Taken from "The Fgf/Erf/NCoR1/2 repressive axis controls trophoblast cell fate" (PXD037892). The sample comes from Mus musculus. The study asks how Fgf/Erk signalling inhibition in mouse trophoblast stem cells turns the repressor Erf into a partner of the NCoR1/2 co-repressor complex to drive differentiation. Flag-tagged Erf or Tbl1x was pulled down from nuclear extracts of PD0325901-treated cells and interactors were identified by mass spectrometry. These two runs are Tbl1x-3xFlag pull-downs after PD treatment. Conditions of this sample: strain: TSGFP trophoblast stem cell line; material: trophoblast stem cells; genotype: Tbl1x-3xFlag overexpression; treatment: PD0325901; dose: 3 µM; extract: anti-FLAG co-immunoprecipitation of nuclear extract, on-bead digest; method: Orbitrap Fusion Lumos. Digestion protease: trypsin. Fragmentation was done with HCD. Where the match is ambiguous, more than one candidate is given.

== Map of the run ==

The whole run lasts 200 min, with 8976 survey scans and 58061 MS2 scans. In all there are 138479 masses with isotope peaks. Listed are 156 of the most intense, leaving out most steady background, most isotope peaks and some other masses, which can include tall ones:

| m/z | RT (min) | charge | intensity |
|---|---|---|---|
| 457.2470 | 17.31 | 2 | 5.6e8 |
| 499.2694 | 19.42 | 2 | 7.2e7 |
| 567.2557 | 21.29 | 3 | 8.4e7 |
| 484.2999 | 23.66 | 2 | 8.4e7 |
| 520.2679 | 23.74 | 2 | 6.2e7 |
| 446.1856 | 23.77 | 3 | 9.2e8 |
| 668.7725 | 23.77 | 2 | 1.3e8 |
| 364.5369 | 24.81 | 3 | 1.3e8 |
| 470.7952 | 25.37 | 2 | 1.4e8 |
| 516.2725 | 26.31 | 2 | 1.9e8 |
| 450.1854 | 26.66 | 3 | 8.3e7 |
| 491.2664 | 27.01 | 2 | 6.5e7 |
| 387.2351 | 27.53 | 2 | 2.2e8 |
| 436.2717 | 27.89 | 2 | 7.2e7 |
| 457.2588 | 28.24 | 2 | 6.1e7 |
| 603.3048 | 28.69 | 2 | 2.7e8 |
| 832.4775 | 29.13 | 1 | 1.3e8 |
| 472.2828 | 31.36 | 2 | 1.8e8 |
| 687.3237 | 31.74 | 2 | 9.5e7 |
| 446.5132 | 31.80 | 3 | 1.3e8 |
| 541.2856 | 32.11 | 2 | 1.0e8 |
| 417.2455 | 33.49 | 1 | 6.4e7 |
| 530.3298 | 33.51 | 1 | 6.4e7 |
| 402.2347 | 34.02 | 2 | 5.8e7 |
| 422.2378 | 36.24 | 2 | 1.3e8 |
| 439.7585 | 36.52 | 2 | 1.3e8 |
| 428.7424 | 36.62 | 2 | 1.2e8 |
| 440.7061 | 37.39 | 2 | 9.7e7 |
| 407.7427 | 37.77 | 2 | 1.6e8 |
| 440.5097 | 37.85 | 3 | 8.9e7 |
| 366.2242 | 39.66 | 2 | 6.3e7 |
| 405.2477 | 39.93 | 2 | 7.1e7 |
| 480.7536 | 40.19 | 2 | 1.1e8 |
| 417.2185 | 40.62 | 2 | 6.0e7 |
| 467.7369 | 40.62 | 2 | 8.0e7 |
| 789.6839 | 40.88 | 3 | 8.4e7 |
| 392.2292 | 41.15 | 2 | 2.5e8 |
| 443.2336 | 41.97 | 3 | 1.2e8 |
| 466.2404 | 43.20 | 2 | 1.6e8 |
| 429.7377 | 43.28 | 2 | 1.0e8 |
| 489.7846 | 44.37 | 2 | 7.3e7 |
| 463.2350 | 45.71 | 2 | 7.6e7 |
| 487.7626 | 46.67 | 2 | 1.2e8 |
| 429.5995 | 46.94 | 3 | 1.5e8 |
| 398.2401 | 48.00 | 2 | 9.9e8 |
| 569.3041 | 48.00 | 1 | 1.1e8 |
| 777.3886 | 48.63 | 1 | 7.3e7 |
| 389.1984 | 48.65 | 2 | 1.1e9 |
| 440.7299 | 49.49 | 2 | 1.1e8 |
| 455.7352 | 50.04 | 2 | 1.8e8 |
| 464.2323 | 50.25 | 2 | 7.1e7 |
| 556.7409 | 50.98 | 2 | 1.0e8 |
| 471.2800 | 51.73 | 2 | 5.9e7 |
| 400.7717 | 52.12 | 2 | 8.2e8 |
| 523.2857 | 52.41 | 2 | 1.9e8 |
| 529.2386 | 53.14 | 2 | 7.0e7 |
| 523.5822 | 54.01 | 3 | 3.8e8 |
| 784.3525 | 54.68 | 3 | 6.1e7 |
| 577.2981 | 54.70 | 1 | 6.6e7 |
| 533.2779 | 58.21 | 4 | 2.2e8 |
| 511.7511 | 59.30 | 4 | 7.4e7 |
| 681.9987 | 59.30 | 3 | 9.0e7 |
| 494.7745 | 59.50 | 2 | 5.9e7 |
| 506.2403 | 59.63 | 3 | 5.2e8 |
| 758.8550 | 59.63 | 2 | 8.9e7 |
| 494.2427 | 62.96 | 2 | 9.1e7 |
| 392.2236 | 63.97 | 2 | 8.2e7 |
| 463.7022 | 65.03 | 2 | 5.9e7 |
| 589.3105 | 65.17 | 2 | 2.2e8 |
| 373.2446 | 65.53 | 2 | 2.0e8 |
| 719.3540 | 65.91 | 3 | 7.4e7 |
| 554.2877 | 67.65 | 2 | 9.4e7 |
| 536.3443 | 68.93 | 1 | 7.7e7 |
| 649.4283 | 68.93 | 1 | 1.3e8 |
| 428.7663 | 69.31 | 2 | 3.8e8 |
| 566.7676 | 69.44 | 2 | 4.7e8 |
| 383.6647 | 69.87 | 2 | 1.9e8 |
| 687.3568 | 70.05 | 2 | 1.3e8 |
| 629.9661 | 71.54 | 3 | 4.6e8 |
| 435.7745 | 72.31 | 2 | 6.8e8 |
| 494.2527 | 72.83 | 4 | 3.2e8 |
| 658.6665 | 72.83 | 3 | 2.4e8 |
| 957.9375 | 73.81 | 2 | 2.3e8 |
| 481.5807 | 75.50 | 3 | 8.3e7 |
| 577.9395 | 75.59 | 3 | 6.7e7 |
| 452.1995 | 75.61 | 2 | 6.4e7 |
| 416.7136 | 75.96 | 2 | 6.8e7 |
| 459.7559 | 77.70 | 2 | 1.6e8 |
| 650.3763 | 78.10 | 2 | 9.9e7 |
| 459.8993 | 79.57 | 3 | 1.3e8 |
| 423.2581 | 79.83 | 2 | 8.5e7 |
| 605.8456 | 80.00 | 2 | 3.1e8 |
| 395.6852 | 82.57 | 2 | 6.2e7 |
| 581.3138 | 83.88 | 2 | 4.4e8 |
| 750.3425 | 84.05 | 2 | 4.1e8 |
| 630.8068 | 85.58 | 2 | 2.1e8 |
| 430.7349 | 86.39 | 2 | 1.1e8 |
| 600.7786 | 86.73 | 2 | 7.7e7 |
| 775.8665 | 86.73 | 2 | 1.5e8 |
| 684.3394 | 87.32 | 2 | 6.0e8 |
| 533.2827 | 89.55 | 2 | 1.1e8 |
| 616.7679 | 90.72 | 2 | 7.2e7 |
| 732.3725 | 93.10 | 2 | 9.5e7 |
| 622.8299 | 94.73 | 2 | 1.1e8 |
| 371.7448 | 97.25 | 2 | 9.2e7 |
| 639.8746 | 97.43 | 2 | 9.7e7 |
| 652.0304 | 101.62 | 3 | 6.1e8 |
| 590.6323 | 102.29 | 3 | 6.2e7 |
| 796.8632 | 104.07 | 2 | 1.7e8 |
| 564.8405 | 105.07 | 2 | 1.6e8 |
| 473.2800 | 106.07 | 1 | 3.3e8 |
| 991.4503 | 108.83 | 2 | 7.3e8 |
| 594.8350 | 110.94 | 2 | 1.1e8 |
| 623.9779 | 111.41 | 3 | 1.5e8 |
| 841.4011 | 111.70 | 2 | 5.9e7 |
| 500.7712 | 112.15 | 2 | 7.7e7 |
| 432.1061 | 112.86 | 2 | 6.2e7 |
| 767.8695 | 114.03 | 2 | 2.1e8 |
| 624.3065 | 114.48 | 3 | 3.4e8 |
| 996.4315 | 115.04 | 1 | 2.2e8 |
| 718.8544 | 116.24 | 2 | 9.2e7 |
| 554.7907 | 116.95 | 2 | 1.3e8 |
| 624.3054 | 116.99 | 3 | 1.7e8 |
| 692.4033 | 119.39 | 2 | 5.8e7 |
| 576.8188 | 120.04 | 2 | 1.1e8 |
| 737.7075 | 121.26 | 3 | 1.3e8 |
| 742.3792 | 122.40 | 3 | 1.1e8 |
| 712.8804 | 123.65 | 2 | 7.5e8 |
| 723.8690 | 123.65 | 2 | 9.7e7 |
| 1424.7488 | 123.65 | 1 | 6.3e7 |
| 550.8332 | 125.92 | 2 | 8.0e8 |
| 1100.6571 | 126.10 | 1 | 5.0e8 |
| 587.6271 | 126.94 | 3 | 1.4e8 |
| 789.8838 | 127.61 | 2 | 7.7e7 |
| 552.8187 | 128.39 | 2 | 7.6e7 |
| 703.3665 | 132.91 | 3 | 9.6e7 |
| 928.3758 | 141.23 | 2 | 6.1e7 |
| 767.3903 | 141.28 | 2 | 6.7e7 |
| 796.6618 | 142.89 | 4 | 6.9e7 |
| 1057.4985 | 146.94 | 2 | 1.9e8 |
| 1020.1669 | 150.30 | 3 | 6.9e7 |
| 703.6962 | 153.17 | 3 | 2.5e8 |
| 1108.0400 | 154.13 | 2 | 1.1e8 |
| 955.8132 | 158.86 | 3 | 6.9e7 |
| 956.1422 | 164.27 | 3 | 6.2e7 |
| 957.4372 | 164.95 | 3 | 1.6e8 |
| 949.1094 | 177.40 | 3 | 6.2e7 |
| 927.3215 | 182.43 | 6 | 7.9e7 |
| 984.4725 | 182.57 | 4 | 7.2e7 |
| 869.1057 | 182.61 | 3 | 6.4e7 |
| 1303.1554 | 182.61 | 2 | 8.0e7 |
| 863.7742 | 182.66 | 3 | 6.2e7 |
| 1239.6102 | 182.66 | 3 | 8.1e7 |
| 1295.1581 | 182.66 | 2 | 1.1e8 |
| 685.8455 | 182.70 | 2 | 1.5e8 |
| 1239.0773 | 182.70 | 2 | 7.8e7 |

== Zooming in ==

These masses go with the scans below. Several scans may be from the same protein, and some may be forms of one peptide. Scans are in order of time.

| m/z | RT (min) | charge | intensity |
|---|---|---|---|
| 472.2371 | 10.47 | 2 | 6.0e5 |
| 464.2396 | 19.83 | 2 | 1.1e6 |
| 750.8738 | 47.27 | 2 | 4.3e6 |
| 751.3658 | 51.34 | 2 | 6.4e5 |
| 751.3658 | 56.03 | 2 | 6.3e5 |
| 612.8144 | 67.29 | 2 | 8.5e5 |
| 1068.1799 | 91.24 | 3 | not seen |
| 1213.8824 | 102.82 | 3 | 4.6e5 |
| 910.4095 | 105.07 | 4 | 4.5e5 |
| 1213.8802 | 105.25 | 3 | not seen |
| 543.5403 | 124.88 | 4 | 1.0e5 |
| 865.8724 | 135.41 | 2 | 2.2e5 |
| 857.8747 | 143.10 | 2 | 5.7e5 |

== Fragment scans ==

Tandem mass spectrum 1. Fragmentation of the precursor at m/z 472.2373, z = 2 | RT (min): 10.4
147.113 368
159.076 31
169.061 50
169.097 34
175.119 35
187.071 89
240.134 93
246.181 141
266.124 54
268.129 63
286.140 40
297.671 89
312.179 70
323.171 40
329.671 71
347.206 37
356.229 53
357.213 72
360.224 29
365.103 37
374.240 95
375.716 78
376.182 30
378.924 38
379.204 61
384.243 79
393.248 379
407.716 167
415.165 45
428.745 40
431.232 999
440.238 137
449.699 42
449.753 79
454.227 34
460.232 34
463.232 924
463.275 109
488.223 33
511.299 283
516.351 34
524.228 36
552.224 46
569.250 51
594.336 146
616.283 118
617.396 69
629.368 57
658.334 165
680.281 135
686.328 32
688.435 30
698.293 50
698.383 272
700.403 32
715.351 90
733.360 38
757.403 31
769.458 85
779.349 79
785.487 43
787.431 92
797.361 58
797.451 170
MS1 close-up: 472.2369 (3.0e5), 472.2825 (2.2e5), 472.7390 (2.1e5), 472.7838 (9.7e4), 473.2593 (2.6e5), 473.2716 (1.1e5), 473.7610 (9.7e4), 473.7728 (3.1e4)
Peptide call: EGVM[Oxidation]HQVK [firm, 99%]
Source protein: E3 ubiquitin-protein ligase TRIP12 (Trip12, G5E870)
Marked peaks: 463.232 prec-H2O²⁺, 147.113 y1, 511.299 y4, 407.716 y7²⁺, 658.334 y5, 594.336 y5-CH4SO, 246.181 y2, 440.238 prec-CH4SO²⁺, 680.281 b6-H2O, 374.240 y3, 297.671 y5-CH4SO²⁺, 187.071 b2, 779.349 b7-H2O, 375.716 y7-CH4SO²⁺, 357.213 y3-NH3, 329.671 y5²⁺, 268.129 b3-H2O, 379.204 y6²⁺, 797.361 b7, 266.124 internal-HQ, 356.229 y3-H2O, 169.061 b2-H2O, 698.293 b6, 552.224 b5-H2O, 415.165 b4-H2O, 286.140 b3, 733.360 b7-CH4SO, 347.206 y6-CH4SO²⁺, 159.076 a2, 757.403 y6

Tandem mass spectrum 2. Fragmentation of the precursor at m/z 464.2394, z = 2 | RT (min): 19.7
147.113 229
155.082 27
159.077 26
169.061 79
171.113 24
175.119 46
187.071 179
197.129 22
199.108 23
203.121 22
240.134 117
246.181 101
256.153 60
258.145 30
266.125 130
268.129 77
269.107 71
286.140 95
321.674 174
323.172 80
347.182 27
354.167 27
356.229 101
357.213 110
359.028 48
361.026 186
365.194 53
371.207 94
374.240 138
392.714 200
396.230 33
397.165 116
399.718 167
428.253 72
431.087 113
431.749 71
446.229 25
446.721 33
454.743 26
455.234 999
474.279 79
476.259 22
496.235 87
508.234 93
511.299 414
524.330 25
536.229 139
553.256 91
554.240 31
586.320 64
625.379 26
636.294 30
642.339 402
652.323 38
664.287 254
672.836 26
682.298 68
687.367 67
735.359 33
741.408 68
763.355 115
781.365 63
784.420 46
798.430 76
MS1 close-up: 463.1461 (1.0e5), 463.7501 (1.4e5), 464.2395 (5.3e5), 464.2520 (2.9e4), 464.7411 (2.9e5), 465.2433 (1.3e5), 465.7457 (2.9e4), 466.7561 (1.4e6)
Relative to scan 1, the neutral mass is about 16.00 Da lighter. Recurring here: scan 1's b2, b3, y1, y2, y3 and y4. Moved by the same mass, divided by the ion's charge: scan 1's b6 to 682.298, b7 to 781.365, y5 to 642.339, y5²⁺ to 321.674, y6 to 741.408.
Peptide call: EGVMHQVK [firm, 99%]
Source protein: E3 ubiquitin-protein ligase TRIP12 (Trip12, G5E870)
Marked peaks: 455.234 prec-H2O²⁺, 511.299 y4, 642.339 y5, 664.287 b6-H2O, 147.113 y1, 187.071 b2, 321.674 y5²⁺, 399.718 y7²⁺, 536.229 b5-H2O, 374.240 y3, 266.125 internal-HQ, 397.165 internal-MHQ, 763.355 b7-H2O, 357.213 y3-NH3, 356.229 y3-H2O, 246.181 y2, 286.140 b3, 371.207 y6²⁺, 496.235 internal-VMHQ, 169.061 b2-H2O, 268.129 b3-H2O, 798.430 y7, 269.107 internal-MH, 682.298 b6, 741.408 y6, 781.365 b7, 256.153 y4²⁺, 365.194 internal-HQV, 554.240 b5, 258.145 a3, 159.077 a2

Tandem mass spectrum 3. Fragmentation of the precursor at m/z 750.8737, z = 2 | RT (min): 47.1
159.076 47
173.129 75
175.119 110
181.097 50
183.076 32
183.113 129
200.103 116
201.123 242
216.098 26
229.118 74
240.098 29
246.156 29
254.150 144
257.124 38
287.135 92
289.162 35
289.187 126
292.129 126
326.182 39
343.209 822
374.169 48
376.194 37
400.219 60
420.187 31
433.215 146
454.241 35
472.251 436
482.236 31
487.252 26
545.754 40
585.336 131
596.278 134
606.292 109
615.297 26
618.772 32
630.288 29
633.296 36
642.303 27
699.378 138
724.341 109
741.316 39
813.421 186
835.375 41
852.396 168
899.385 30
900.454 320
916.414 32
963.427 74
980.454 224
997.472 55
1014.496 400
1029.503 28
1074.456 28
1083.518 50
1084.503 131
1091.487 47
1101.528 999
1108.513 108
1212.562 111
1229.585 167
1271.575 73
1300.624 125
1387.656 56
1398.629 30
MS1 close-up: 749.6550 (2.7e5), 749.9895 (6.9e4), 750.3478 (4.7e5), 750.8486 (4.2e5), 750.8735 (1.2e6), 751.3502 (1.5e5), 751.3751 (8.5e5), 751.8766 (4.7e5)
Peptide call: LSAQSNSNNIEPAR [firm, 99%]
Source protein: E3 ubiquitin-protein ligase TRIP12 (Trip12, G5E870)
Marked peaks: 1101.528 y10, 343.209 y3, 472.251 y4, 1014.496 y9, 900.454 y8, 201.123 b2, 813.421 y7, 1229.585 y11, 254.150 b3-H2O, 699.378 y6, 1084.503 y10-NH3, 585.336 y5, 183.113 b2-H2O, 1300.624 y12, 200.103 internal-AQ, 1212.562 y11-NH3, 175.119 y1, 606.292 y11-H2O²⁺, 287.135 internal-SAQ, 173.129 a2, 400.219 b4, 1387.656 y13, 997.472 y9-NH3, 1083.518 y10-H2O, 374.169 internal-SAQS, 159.076 internal-SA, 326.182 y3-NH3, 454.241 y4-H2O, 916.414 b9, 899.385 b9-NH3, 246.156 y2, 1029.503 b10, 642.303 y12-NH3²⁺, 487.252 b5, 216.098 internal-QS, 615.297 y11²⁺

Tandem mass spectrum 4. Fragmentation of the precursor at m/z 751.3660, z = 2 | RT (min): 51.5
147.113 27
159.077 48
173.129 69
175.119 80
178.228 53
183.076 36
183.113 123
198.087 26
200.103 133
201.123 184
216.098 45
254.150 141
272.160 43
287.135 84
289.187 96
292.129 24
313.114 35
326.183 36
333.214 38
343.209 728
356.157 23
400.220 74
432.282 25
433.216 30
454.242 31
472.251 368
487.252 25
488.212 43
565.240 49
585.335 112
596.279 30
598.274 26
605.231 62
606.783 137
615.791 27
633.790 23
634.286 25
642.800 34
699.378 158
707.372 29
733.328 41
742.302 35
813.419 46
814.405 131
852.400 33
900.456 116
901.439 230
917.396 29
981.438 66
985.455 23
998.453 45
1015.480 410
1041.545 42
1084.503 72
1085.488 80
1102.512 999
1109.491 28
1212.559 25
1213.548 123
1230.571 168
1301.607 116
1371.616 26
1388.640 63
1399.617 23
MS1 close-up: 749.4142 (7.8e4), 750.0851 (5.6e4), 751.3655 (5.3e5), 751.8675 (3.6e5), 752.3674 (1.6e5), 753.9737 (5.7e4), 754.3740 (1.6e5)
Against scan 3, this peptide measures about 0.98 Da heavier. Recurring here: scan 3's b2, b4, b5, y1, y3, y4, y5 and y6. Shifted by that mass: that scan's b9 to 917.396, y7 to 814.405, y8 to 901.439, y9 to 1015.480, y10 to 1102.512.
Peptide call: LSAQSNSN[Deamidated]NIEPAR [good, 95%]
Source protein: E3 ubiquitin-protein ligase TRIP12 (Trip12, G5E870)
Marked peaks: 1102.512 y10, 343.209 y3, 1015.480 y9, 472.251 y4, 901.439 y8, 201.123 b2, 1230.571 y11, 699.378 y6, 254.150 b3-H2O, 606.783 y11-H2O²⁺, 200.103 internal-AQ, 814.405 y7, 1213.548 y11-NH3, 183.113 b2-H2O, 1301.607 y12, 585.335 y5, 287.135 internal-SAQ, 175.119 y1, 1085.488 y10-NH3, 400.220 b4, 1084.503 y10-H2O, 173.129 a2, 1388.640 y13, 159.077 internal-SA, 998.453 y9-NH3, 216.098 internal-QS, 272.160 b3, 326.183 y3-NH3, 642.800 y12-NH3²⁺, 454.242 y4-H2O, 917.396 b9, 615.791 y11²⁺, 198.087 internal-QS-H2O, 1371.616 y13-NH3, 487.252 b5, 1212.559 y11-H2O

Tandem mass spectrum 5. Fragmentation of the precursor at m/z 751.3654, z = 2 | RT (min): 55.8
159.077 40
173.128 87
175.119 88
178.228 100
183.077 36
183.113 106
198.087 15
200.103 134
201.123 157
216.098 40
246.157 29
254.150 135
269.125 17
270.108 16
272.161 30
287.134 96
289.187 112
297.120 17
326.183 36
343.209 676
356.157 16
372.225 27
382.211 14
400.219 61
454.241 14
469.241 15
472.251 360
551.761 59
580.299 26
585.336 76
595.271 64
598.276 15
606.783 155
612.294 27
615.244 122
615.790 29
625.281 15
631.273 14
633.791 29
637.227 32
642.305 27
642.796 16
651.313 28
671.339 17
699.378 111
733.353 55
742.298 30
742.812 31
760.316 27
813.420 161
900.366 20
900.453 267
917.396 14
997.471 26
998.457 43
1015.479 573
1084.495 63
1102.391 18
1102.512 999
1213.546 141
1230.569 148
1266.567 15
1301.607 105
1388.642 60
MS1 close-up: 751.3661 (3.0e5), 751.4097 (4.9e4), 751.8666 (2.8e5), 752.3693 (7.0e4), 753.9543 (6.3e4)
The same precursor as scan 4, but 4 min later. A modification may sit on another residue here, which would move the fragments between the two sites. Shared peaks include that scan's y5, y6, y9, y10, y11, y11²⁺, y12 and y13.
Peptide call: LSAQSN[Deamidated]SNNIEPAR [firm, 99%]
Source protein: E3 ubiquitin-protein ligase TRIP12 (Trip12, G5E870)
Marked peaks: 1102.512 y10, 343.209 y3, 1015.479 y9, 472.251 y4, 900.453 y8, 813.420 y7, 201.123 b2, 606.783 y11-H2O²⁺, 1230.569 y11, 1213.546 y11-NH3, 254.150 b3-H2O, 200.103 internal-AQ, 699.378 y6, 183.113 b2-H2O, 1301.607 y12, 287.134 internal-SAQ, 175.119 y1, 173.128 a2, 585.336 y5, 1084.495 y10-H2O, 400.219 b4, 1388.642 y13, 551.761 y10²⁺, 998.457 y9-NH3, 159.077 internal-SA, 216.098 internal-QS, 326.183 y3-NH3, 272.161 b3, 615.790 y11²⁺, 246.157 y2, 651.313 y12²⁺, 642.305 y12-H2O²⁺, 372.225 a4, 997.471 y9-H2O, 900.366 b9-NH3, 269.125 internal-SAQ-H2O, 642.796 y12-NH3²⁺, 198.087 internal-QS-H2O, 469.241 b5-H2O, 917.396 b9, 454.241 y4-H2O, 382.211 b4-H2O

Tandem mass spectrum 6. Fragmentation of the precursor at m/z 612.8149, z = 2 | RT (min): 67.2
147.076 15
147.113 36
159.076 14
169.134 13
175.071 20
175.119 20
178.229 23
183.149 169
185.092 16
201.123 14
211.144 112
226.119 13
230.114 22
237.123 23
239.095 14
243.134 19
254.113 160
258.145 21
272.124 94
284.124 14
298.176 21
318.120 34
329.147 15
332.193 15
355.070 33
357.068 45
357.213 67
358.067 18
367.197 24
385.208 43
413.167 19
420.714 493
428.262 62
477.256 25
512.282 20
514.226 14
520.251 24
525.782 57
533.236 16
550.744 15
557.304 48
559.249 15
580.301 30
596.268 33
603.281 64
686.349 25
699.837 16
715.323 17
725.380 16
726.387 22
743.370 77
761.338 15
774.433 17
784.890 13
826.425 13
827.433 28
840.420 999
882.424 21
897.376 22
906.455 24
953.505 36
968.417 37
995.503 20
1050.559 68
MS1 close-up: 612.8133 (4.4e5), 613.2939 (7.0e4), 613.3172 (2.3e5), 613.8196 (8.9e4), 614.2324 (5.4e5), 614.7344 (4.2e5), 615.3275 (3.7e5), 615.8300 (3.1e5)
Peptide call: SSPLPGEEPVGR [firm, 99%]
Source protein: E3 ubiquitin-protein ligase TRIP12 (Trip12, G5E870)
Marked peaks: 840.420 y8, 420.714 y8²⁺, 183.149 internal-PL-CO, 254.113 b3-H2O, 211.144 internal-PL, 272.124 b3, 743.370 y7, 1050.559 y10, 357.213 a4, 428.262 y4, 525.782 y10²⁺, 557.304 y5, 385.208 b4, 953.505 y9, 686.349 y6, 477.256 y9²⁺, 367.197 b4-H2O, 298.176 internal-SPL, 175.071 b2, 175.119 y1, 413.167 internal-PGEE, 185.092 internal-SP, 147.076 a2, 284.124 internal-PGE

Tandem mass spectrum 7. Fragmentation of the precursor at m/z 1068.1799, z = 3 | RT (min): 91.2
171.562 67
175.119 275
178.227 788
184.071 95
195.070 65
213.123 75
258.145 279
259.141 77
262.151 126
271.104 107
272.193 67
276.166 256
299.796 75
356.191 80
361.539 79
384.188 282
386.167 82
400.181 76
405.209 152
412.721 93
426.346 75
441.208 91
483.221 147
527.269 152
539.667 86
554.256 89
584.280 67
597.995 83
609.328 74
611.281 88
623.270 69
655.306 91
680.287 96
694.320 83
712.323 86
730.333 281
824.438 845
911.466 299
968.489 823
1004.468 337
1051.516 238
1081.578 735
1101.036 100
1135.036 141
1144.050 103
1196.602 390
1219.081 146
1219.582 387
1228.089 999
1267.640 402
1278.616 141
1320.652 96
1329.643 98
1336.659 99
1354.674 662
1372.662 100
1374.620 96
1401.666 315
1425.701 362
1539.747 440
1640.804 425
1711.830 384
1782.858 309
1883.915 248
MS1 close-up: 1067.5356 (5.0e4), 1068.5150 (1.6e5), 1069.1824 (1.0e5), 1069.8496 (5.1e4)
Peptide call: GSGSLGSTTPASSGTATAATNASADLGSPSLQHSR [firm, 99%]
Source protein: E3 ubiquitin-protein ligase TRIP12 (Trip12, G5E870)
Marked peaks: 1228.089 y26²⁺, 824.438 y7, 968.489 y9, 1081.578 y10, 1354.674 y13, 1539.747 y15, 1640.804 y16, 1267.640 y12, 1196.602 y11, 1219.582 y26-NH3²⁺, 1711.830 y17, 1425.701 y14, 1782.858 y18, 911.466 y8, 384.188 b5-H2O, 730.333 b9-H2O, 258.145 internal-GSL, 175.119 y1, 1883.915 y19, 527.269 y4, 1219.081 y26-H2O²⁺, 1278.616 y27²⁺, 1135.036 y24-H2O²⁺, 262.151 y2, 271.104 b4-H2O, 1144.050 y24²⁺, 1372.662 y29²⁺, 1336.659 y13-H2O, 184.071 b3-H2O, 412.721 y7²⁺, 441.208 b6-H2O, 400.181 internal-PASSG

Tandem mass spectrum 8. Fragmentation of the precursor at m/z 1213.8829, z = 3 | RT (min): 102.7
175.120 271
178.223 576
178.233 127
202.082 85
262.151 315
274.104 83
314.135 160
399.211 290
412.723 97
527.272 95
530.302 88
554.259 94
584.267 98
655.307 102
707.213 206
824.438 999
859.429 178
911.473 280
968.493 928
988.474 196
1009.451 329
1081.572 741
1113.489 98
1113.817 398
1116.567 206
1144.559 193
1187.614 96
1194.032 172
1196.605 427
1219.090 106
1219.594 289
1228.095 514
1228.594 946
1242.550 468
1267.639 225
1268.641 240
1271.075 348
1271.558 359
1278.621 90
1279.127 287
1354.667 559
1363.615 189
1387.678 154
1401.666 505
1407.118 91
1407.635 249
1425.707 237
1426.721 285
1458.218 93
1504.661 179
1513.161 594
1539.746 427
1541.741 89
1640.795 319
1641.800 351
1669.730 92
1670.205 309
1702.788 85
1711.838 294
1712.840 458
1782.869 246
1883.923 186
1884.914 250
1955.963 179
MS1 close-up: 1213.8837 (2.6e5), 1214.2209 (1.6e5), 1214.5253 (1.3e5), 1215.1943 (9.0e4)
Peptide call: AC[Methylthio]TN[Deamidated]GSGSLGSTTPASSGTATAATNASADLGSPSLQHSR as its M+1 isotope [good, 90%]
Source protein: E3 ubiquitin-protein ligase TRIP12 (Trip12, G5E870)
Marked peaks: 824.438 y7, 1228.594 y26²⁺ isotope, 968.493 y9, 1081.572 y10, 1354.667 y13, 1228.095 y26²⁺, 1712.840 y17 isotope, 1196.605 y11, 1539.746 y15, 1641.800 y16 isotope, 1640.795 y16, 262.151 y2, 1711.838 y17, 399.211 y3, 1219.594 y26-NH3²⁺, 1279.127 y27²⁺ isotope, 1426.721 y14 isotope, 911.473 y8, 175.120 y1, 1884.914 y19 isotope, 1782.869 y18, 1268.641 y12 isotope, 1425.707 y14, 1267.639 y12, 707.213 b8-H2O, 1883.923 y19, 1219.090 y26-H2O²⁺, 412.723 y7²⁺, 527.272 y4, 1278.621 y27²⁺, 202.082 internal-GSG, 274.104 internal-TN[Deamidated]G

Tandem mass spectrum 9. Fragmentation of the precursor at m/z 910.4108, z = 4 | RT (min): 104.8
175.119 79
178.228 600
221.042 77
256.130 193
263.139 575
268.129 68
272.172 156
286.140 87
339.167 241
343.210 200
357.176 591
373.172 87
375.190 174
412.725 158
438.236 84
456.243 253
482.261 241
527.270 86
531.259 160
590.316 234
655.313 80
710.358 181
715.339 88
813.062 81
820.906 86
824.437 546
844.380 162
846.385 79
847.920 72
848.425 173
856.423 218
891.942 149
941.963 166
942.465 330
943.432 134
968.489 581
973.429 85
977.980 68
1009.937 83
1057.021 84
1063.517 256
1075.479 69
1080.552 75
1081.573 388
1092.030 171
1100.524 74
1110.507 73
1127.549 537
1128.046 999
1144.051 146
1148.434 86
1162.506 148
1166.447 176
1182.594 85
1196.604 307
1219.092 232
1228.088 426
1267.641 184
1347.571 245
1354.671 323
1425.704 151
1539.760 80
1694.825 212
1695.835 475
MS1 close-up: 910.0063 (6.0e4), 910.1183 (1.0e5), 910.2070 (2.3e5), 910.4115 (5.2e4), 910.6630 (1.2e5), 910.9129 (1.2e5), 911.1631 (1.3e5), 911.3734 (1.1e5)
Relative to scan 7, the neutral mass is about 436.10 Da heavier. The peaks in common include that scan's y10, y11, y12, y13, y14, y15, y24²⁺ and y26²⁺.
Peptide call: AC[Methylthio]TN[Deamidated]GSGSLGSTTPASSGTATAATNASADLGSPSLQHSR [good, 90%]
Source protein: E3 ubiquitin-protein ligase TRIP12 (Trip12, G5E870)
Marked peaks: 357.176 internal-TPAS, 968.489 y9, 824.437 y7, 1228.088 y26²⁺, 1081.573 y10, 942.465 y19²⁺, 1354.671 y13, 1196.604 y11, 456.243 y8²⁺, 1219.092 y26-H2O²⁺, 856.423 y17²⁺, 1694.825 y17-NH3, 256.130 internal-PAS, 1267.641 y12, 710.358 y6-NH3, 1166.447 b13-H2O, 1092.030 y23-NH3²⁺, 412.725 y7²⁺, 1425.704 y14, 891.942 y18²⁺, 1144.051 y24²⁺, 286.140 internal-DLG, 373.172 internal-DLGS, 820.906 y16²⁺, 527.270 y4, 1057.021 y22²⁺, 1539.760 y15, 175.119 y1, 221.042 b2, 1100.524 y23²⁺, 847.920 y17-NH3²⁺, 977.980 y20²⁺

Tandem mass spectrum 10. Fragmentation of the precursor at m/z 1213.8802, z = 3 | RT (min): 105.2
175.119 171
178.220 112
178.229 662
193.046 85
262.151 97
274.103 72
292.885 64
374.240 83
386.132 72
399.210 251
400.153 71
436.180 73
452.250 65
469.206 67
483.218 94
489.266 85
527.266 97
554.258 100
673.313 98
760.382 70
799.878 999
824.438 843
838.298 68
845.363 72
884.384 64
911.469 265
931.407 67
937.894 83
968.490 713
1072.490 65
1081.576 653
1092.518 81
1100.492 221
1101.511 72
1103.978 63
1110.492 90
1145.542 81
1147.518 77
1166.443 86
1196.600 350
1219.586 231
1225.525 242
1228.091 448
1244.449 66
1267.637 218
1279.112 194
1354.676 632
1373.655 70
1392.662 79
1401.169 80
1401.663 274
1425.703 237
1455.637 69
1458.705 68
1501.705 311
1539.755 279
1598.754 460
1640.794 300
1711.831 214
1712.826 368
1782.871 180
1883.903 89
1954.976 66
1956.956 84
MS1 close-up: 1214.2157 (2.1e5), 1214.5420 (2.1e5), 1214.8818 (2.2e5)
Peptide call: AC[Methylthio]TN[Deamidated]GSGSLGSTTPASSGTATAATNASADLGSPSLQHSR as its M+1 isotope [good, 90%]
Source protein: E3 ubiquitin-protein ligase TRIP12 (Trip12, G5E870)
Marked peaks: 824.438 y7, 968.490 y9, 1081.576 y10, 1354.676 y13, 1228.091 y26²⁺, 1712.826 y17 isotope, 1196.600 y11, 1640.794 y16, 1539.755 y15, 1401.663 y30²⁺ isotope, 911.469 y8, 399.210 y3, 1425.703 y14, 1219.586 y26-NH3²⁺, 1267.637 y12, 1711.831 y17, 1782.871 y18, 175.119 y1, 527.266 y4, 262.151 y2, 1883.903 y19, 1166.443 b13-H2O, 193.046 a2, 1401.169 y30²⁺, 1392.662 y30-NH3²⁺, 274.103 internal-TN[Deamidated]G, 838.298 b9

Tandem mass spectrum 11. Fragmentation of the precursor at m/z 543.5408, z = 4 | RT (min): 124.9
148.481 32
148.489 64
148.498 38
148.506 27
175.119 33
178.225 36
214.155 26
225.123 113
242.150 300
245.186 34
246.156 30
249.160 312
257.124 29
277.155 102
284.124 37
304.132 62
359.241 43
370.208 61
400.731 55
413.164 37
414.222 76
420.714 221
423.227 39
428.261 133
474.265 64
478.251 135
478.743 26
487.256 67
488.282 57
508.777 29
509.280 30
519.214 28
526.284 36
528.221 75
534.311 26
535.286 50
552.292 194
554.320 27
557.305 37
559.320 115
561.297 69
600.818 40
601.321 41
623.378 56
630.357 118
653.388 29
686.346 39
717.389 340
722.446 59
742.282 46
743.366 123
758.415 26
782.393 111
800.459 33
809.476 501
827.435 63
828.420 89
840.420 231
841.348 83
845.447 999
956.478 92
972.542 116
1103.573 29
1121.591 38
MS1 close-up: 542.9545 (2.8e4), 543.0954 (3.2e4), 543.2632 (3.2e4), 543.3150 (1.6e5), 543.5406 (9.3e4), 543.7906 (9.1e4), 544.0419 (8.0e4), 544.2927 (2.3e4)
Compared with scan 6, the neutral mass is about 946.52 Da heavier. The peaks in common include scan 6's y1, y4, y5, y6, y7, y8 and y8²⁺. Moved by the same mass: that scan's b2 to 1121.591 (b9 here).
Peptide call: RFLHVFFSSPLPGEEPVGR [firm, 99%]
Source protein: E3 ubiquitin-protein ligase TRIP12 (Trip12, G5E870)
Marked peaks: 840.420 y8, 420.714 y8²⁺, 552.292 b9-H2O²⁺, 428.261 y4, 743.366 y7, 561.297 b9²⁺, 474.265 b7²⁺, 400.731 b6²⁺, 601.321 b10-H2O²⁺ isotope, 600.818 b10-H2O²⁺, 686.346 y6, 1121.591 b9, 557.305 y5, 284.124 internal-PGE, 413.164 internal-PGEE, 800.459 b6, 175.119 y1, 509.280 b8-H2O²⁺ isotope, 1103.573 b9-H2O, 653.388 b5, 508.777 b8-H2O²⁺, 554.320 b4

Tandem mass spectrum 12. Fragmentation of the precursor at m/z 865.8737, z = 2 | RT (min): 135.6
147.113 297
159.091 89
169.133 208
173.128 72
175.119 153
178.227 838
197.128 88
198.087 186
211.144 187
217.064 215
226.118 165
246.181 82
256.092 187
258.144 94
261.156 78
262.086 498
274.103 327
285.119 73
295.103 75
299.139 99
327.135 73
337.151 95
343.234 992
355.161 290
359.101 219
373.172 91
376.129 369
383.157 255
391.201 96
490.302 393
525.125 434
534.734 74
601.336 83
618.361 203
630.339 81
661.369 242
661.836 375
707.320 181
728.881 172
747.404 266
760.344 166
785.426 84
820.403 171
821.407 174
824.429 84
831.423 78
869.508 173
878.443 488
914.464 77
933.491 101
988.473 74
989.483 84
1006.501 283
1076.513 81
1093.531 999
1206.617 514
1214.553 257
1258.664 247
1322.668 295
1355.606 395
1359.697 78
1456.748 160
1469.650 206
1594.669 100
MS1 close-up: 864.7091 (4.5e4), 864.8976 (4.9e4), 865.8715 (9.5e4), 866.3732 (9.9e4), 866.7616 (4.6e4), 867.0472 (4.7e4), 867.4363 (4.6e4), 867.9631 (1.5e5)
Peptide call: M[Oxidation]NNC[Methylthio]LSQMEQFPVK [firm, 99%]
Source protein: E3 ubiquitin-protein ligase TRIP12 (Trip12, G5E870)
Marked peaks: 1093.531 y9, 343.234 y3, 1206.617 y10, 262.086 b2, 878.443 y7, 525.125 b4, 1355.606 y11, 490.302 y4, 376.129 b3, 147.113 y1, 1006.501 y8, 747.404 y6, 359.101 b3-NH3, 169.133 internal-PV-CO, 1469.650 y12, 618.361 y5, 198.087 b2-CH4SO, 197.128 internal-PV, 989.483 y8-NH3, 601.336 y5-NH3, 246.181 y2, 1076.513 y9-NH3

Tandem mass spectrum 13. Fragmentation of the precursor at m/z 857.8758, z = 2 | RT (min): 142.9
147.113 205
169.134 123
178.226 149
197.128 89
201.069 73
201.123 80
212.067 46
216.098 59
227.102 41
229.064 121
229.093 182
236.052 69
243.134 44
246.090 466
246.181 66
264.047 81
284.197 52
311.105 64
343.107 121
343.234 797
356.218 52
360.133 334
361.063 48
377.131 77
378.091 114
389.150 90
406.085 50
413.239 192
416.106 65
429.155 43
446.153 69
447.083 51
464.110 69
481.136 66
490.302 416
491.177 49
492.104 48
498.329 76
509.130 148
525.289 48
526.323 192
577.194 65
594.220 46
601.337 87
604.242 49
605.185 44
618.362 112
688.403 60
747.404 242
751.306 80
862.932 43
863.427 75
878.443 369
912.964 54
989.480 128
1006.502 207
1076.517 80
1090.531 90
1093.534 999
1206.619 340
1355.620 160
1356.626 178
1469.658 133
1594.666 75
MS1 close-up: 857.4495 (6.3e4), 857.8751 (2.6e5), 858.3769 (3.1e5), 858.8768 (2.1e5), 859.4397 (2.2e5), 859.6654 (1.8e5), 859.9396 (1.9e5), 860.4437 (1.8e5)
Against scan 12, this peptide measures about 16.00 Da lighter. Recurring here: that scan's y5, y6, y7, y8, y9, y10, y11 and y12. Moved by the same mass: scan 12's b2 to 246.090, b3 to 360.133, b4 to 509.130.
Peptide call: MNNC[Methylthio]LSQMEQFPVK [firm, 99%]
Source protein: E3 ubiquitin-protein ligase TRIP12 (Trip12, G5E870)
Marked peaks: 1093.534 y9, 343.234 y3, 246.090 b2, 490.302 y4, 878.443 y7, 1206.619 y10, 360.133 b3, 747.404 y6, 1006.502 y8, 147.113 y1, 229.093 internal-NN, 1356.626 y11 isotope, 1355.620 y11, 509.130 b4, 1469.658 y12, 989.480 y8-NH3, 169.134 internal-PV-CO, 229.064 b2-NH3, 343.107 b3-NH3, 378.091 internal-NNC[Methylthio], 618.362 y5, 389.150 internal-QME, 197.128 internal-PV, 601.337 y5-NH3, 264.047 internal-NC[Methylthio], 1076.517 y9-NH3, 201.123 internal-LS, 377.131 internal-NC[Methylthio]L, 236.052 internal-NC[Methylthio]-CO, 246.181 y2, 481.136 a4, 216.098 internal-SQ, 491.177 internal-NNC[Methylthio]L, 492.104 b4-NH3, 605.185 b5-NH3

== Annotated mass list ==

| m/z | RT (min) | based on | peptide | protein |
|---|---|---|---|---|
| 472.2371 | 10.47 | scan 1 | EGVM[Oxidation]HQVK | Trip12 |
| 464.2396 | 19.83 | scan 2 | EGVMHQVK | Trip12 |
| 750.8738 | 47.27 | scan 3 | LSAQSNSNNIEPAR | Trip12 |
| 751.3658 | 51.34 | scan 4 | LSAQSNSN[Deamidated]NIEPAR | Trip12 |
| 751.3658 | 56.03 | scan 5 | LSAQSN[Deamidated]SNNIEPAR | Trip12 |
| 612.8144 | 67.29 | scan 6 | SSPLPGEEPVGR | Trip12 |
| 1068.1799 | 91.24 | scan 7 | GSGSLGSTTPASSGTATAATNASADLGSPSLQHSR | Trip12 |
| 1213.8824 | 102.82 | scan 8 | AC[Methylthio]TN[Deamidated]GSGSLGSTTPASSGTATAATNASADLGSPSLQHSR as its M+1 isotope | Trip12 |
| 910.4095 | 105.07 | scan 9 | AC[Methylthio]TN[Deamidated]GSGSLGSTTPASSGTATAATNASADLGSPSLQHSR | Trip12 |
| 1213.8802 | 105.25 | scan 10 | AC[Methylthio]TN[Deamidated]GSGSLGSTTPASSGTATAATNASADLGSPSLQHSR as its M+1 isotope | Trip12 |
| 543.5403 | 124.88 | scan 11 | RFLHVFFSSPLPGEEPVGR | Trip12 |
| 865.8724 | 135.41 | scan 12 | M[Oxidation]NNC[Methylthio]LSQMEQFPVK | Trip12 |
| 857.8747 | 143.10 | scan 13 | MNNC[Methylthio]LSQMEQFPVK | Trip12 |

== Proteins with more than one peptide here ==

- Scans 1, 2, 3, 4, 5, 6, 7, 8, 9, 10, 11, 12 and 13: 7 peptides of E3 ubiquitin-protein ligase TRIP12 (Trip12, G5E870). These scans cover residues 957-964, 979-1017, 1086-1099, 1221-1239 and 1255-1268 of its 2025 residues.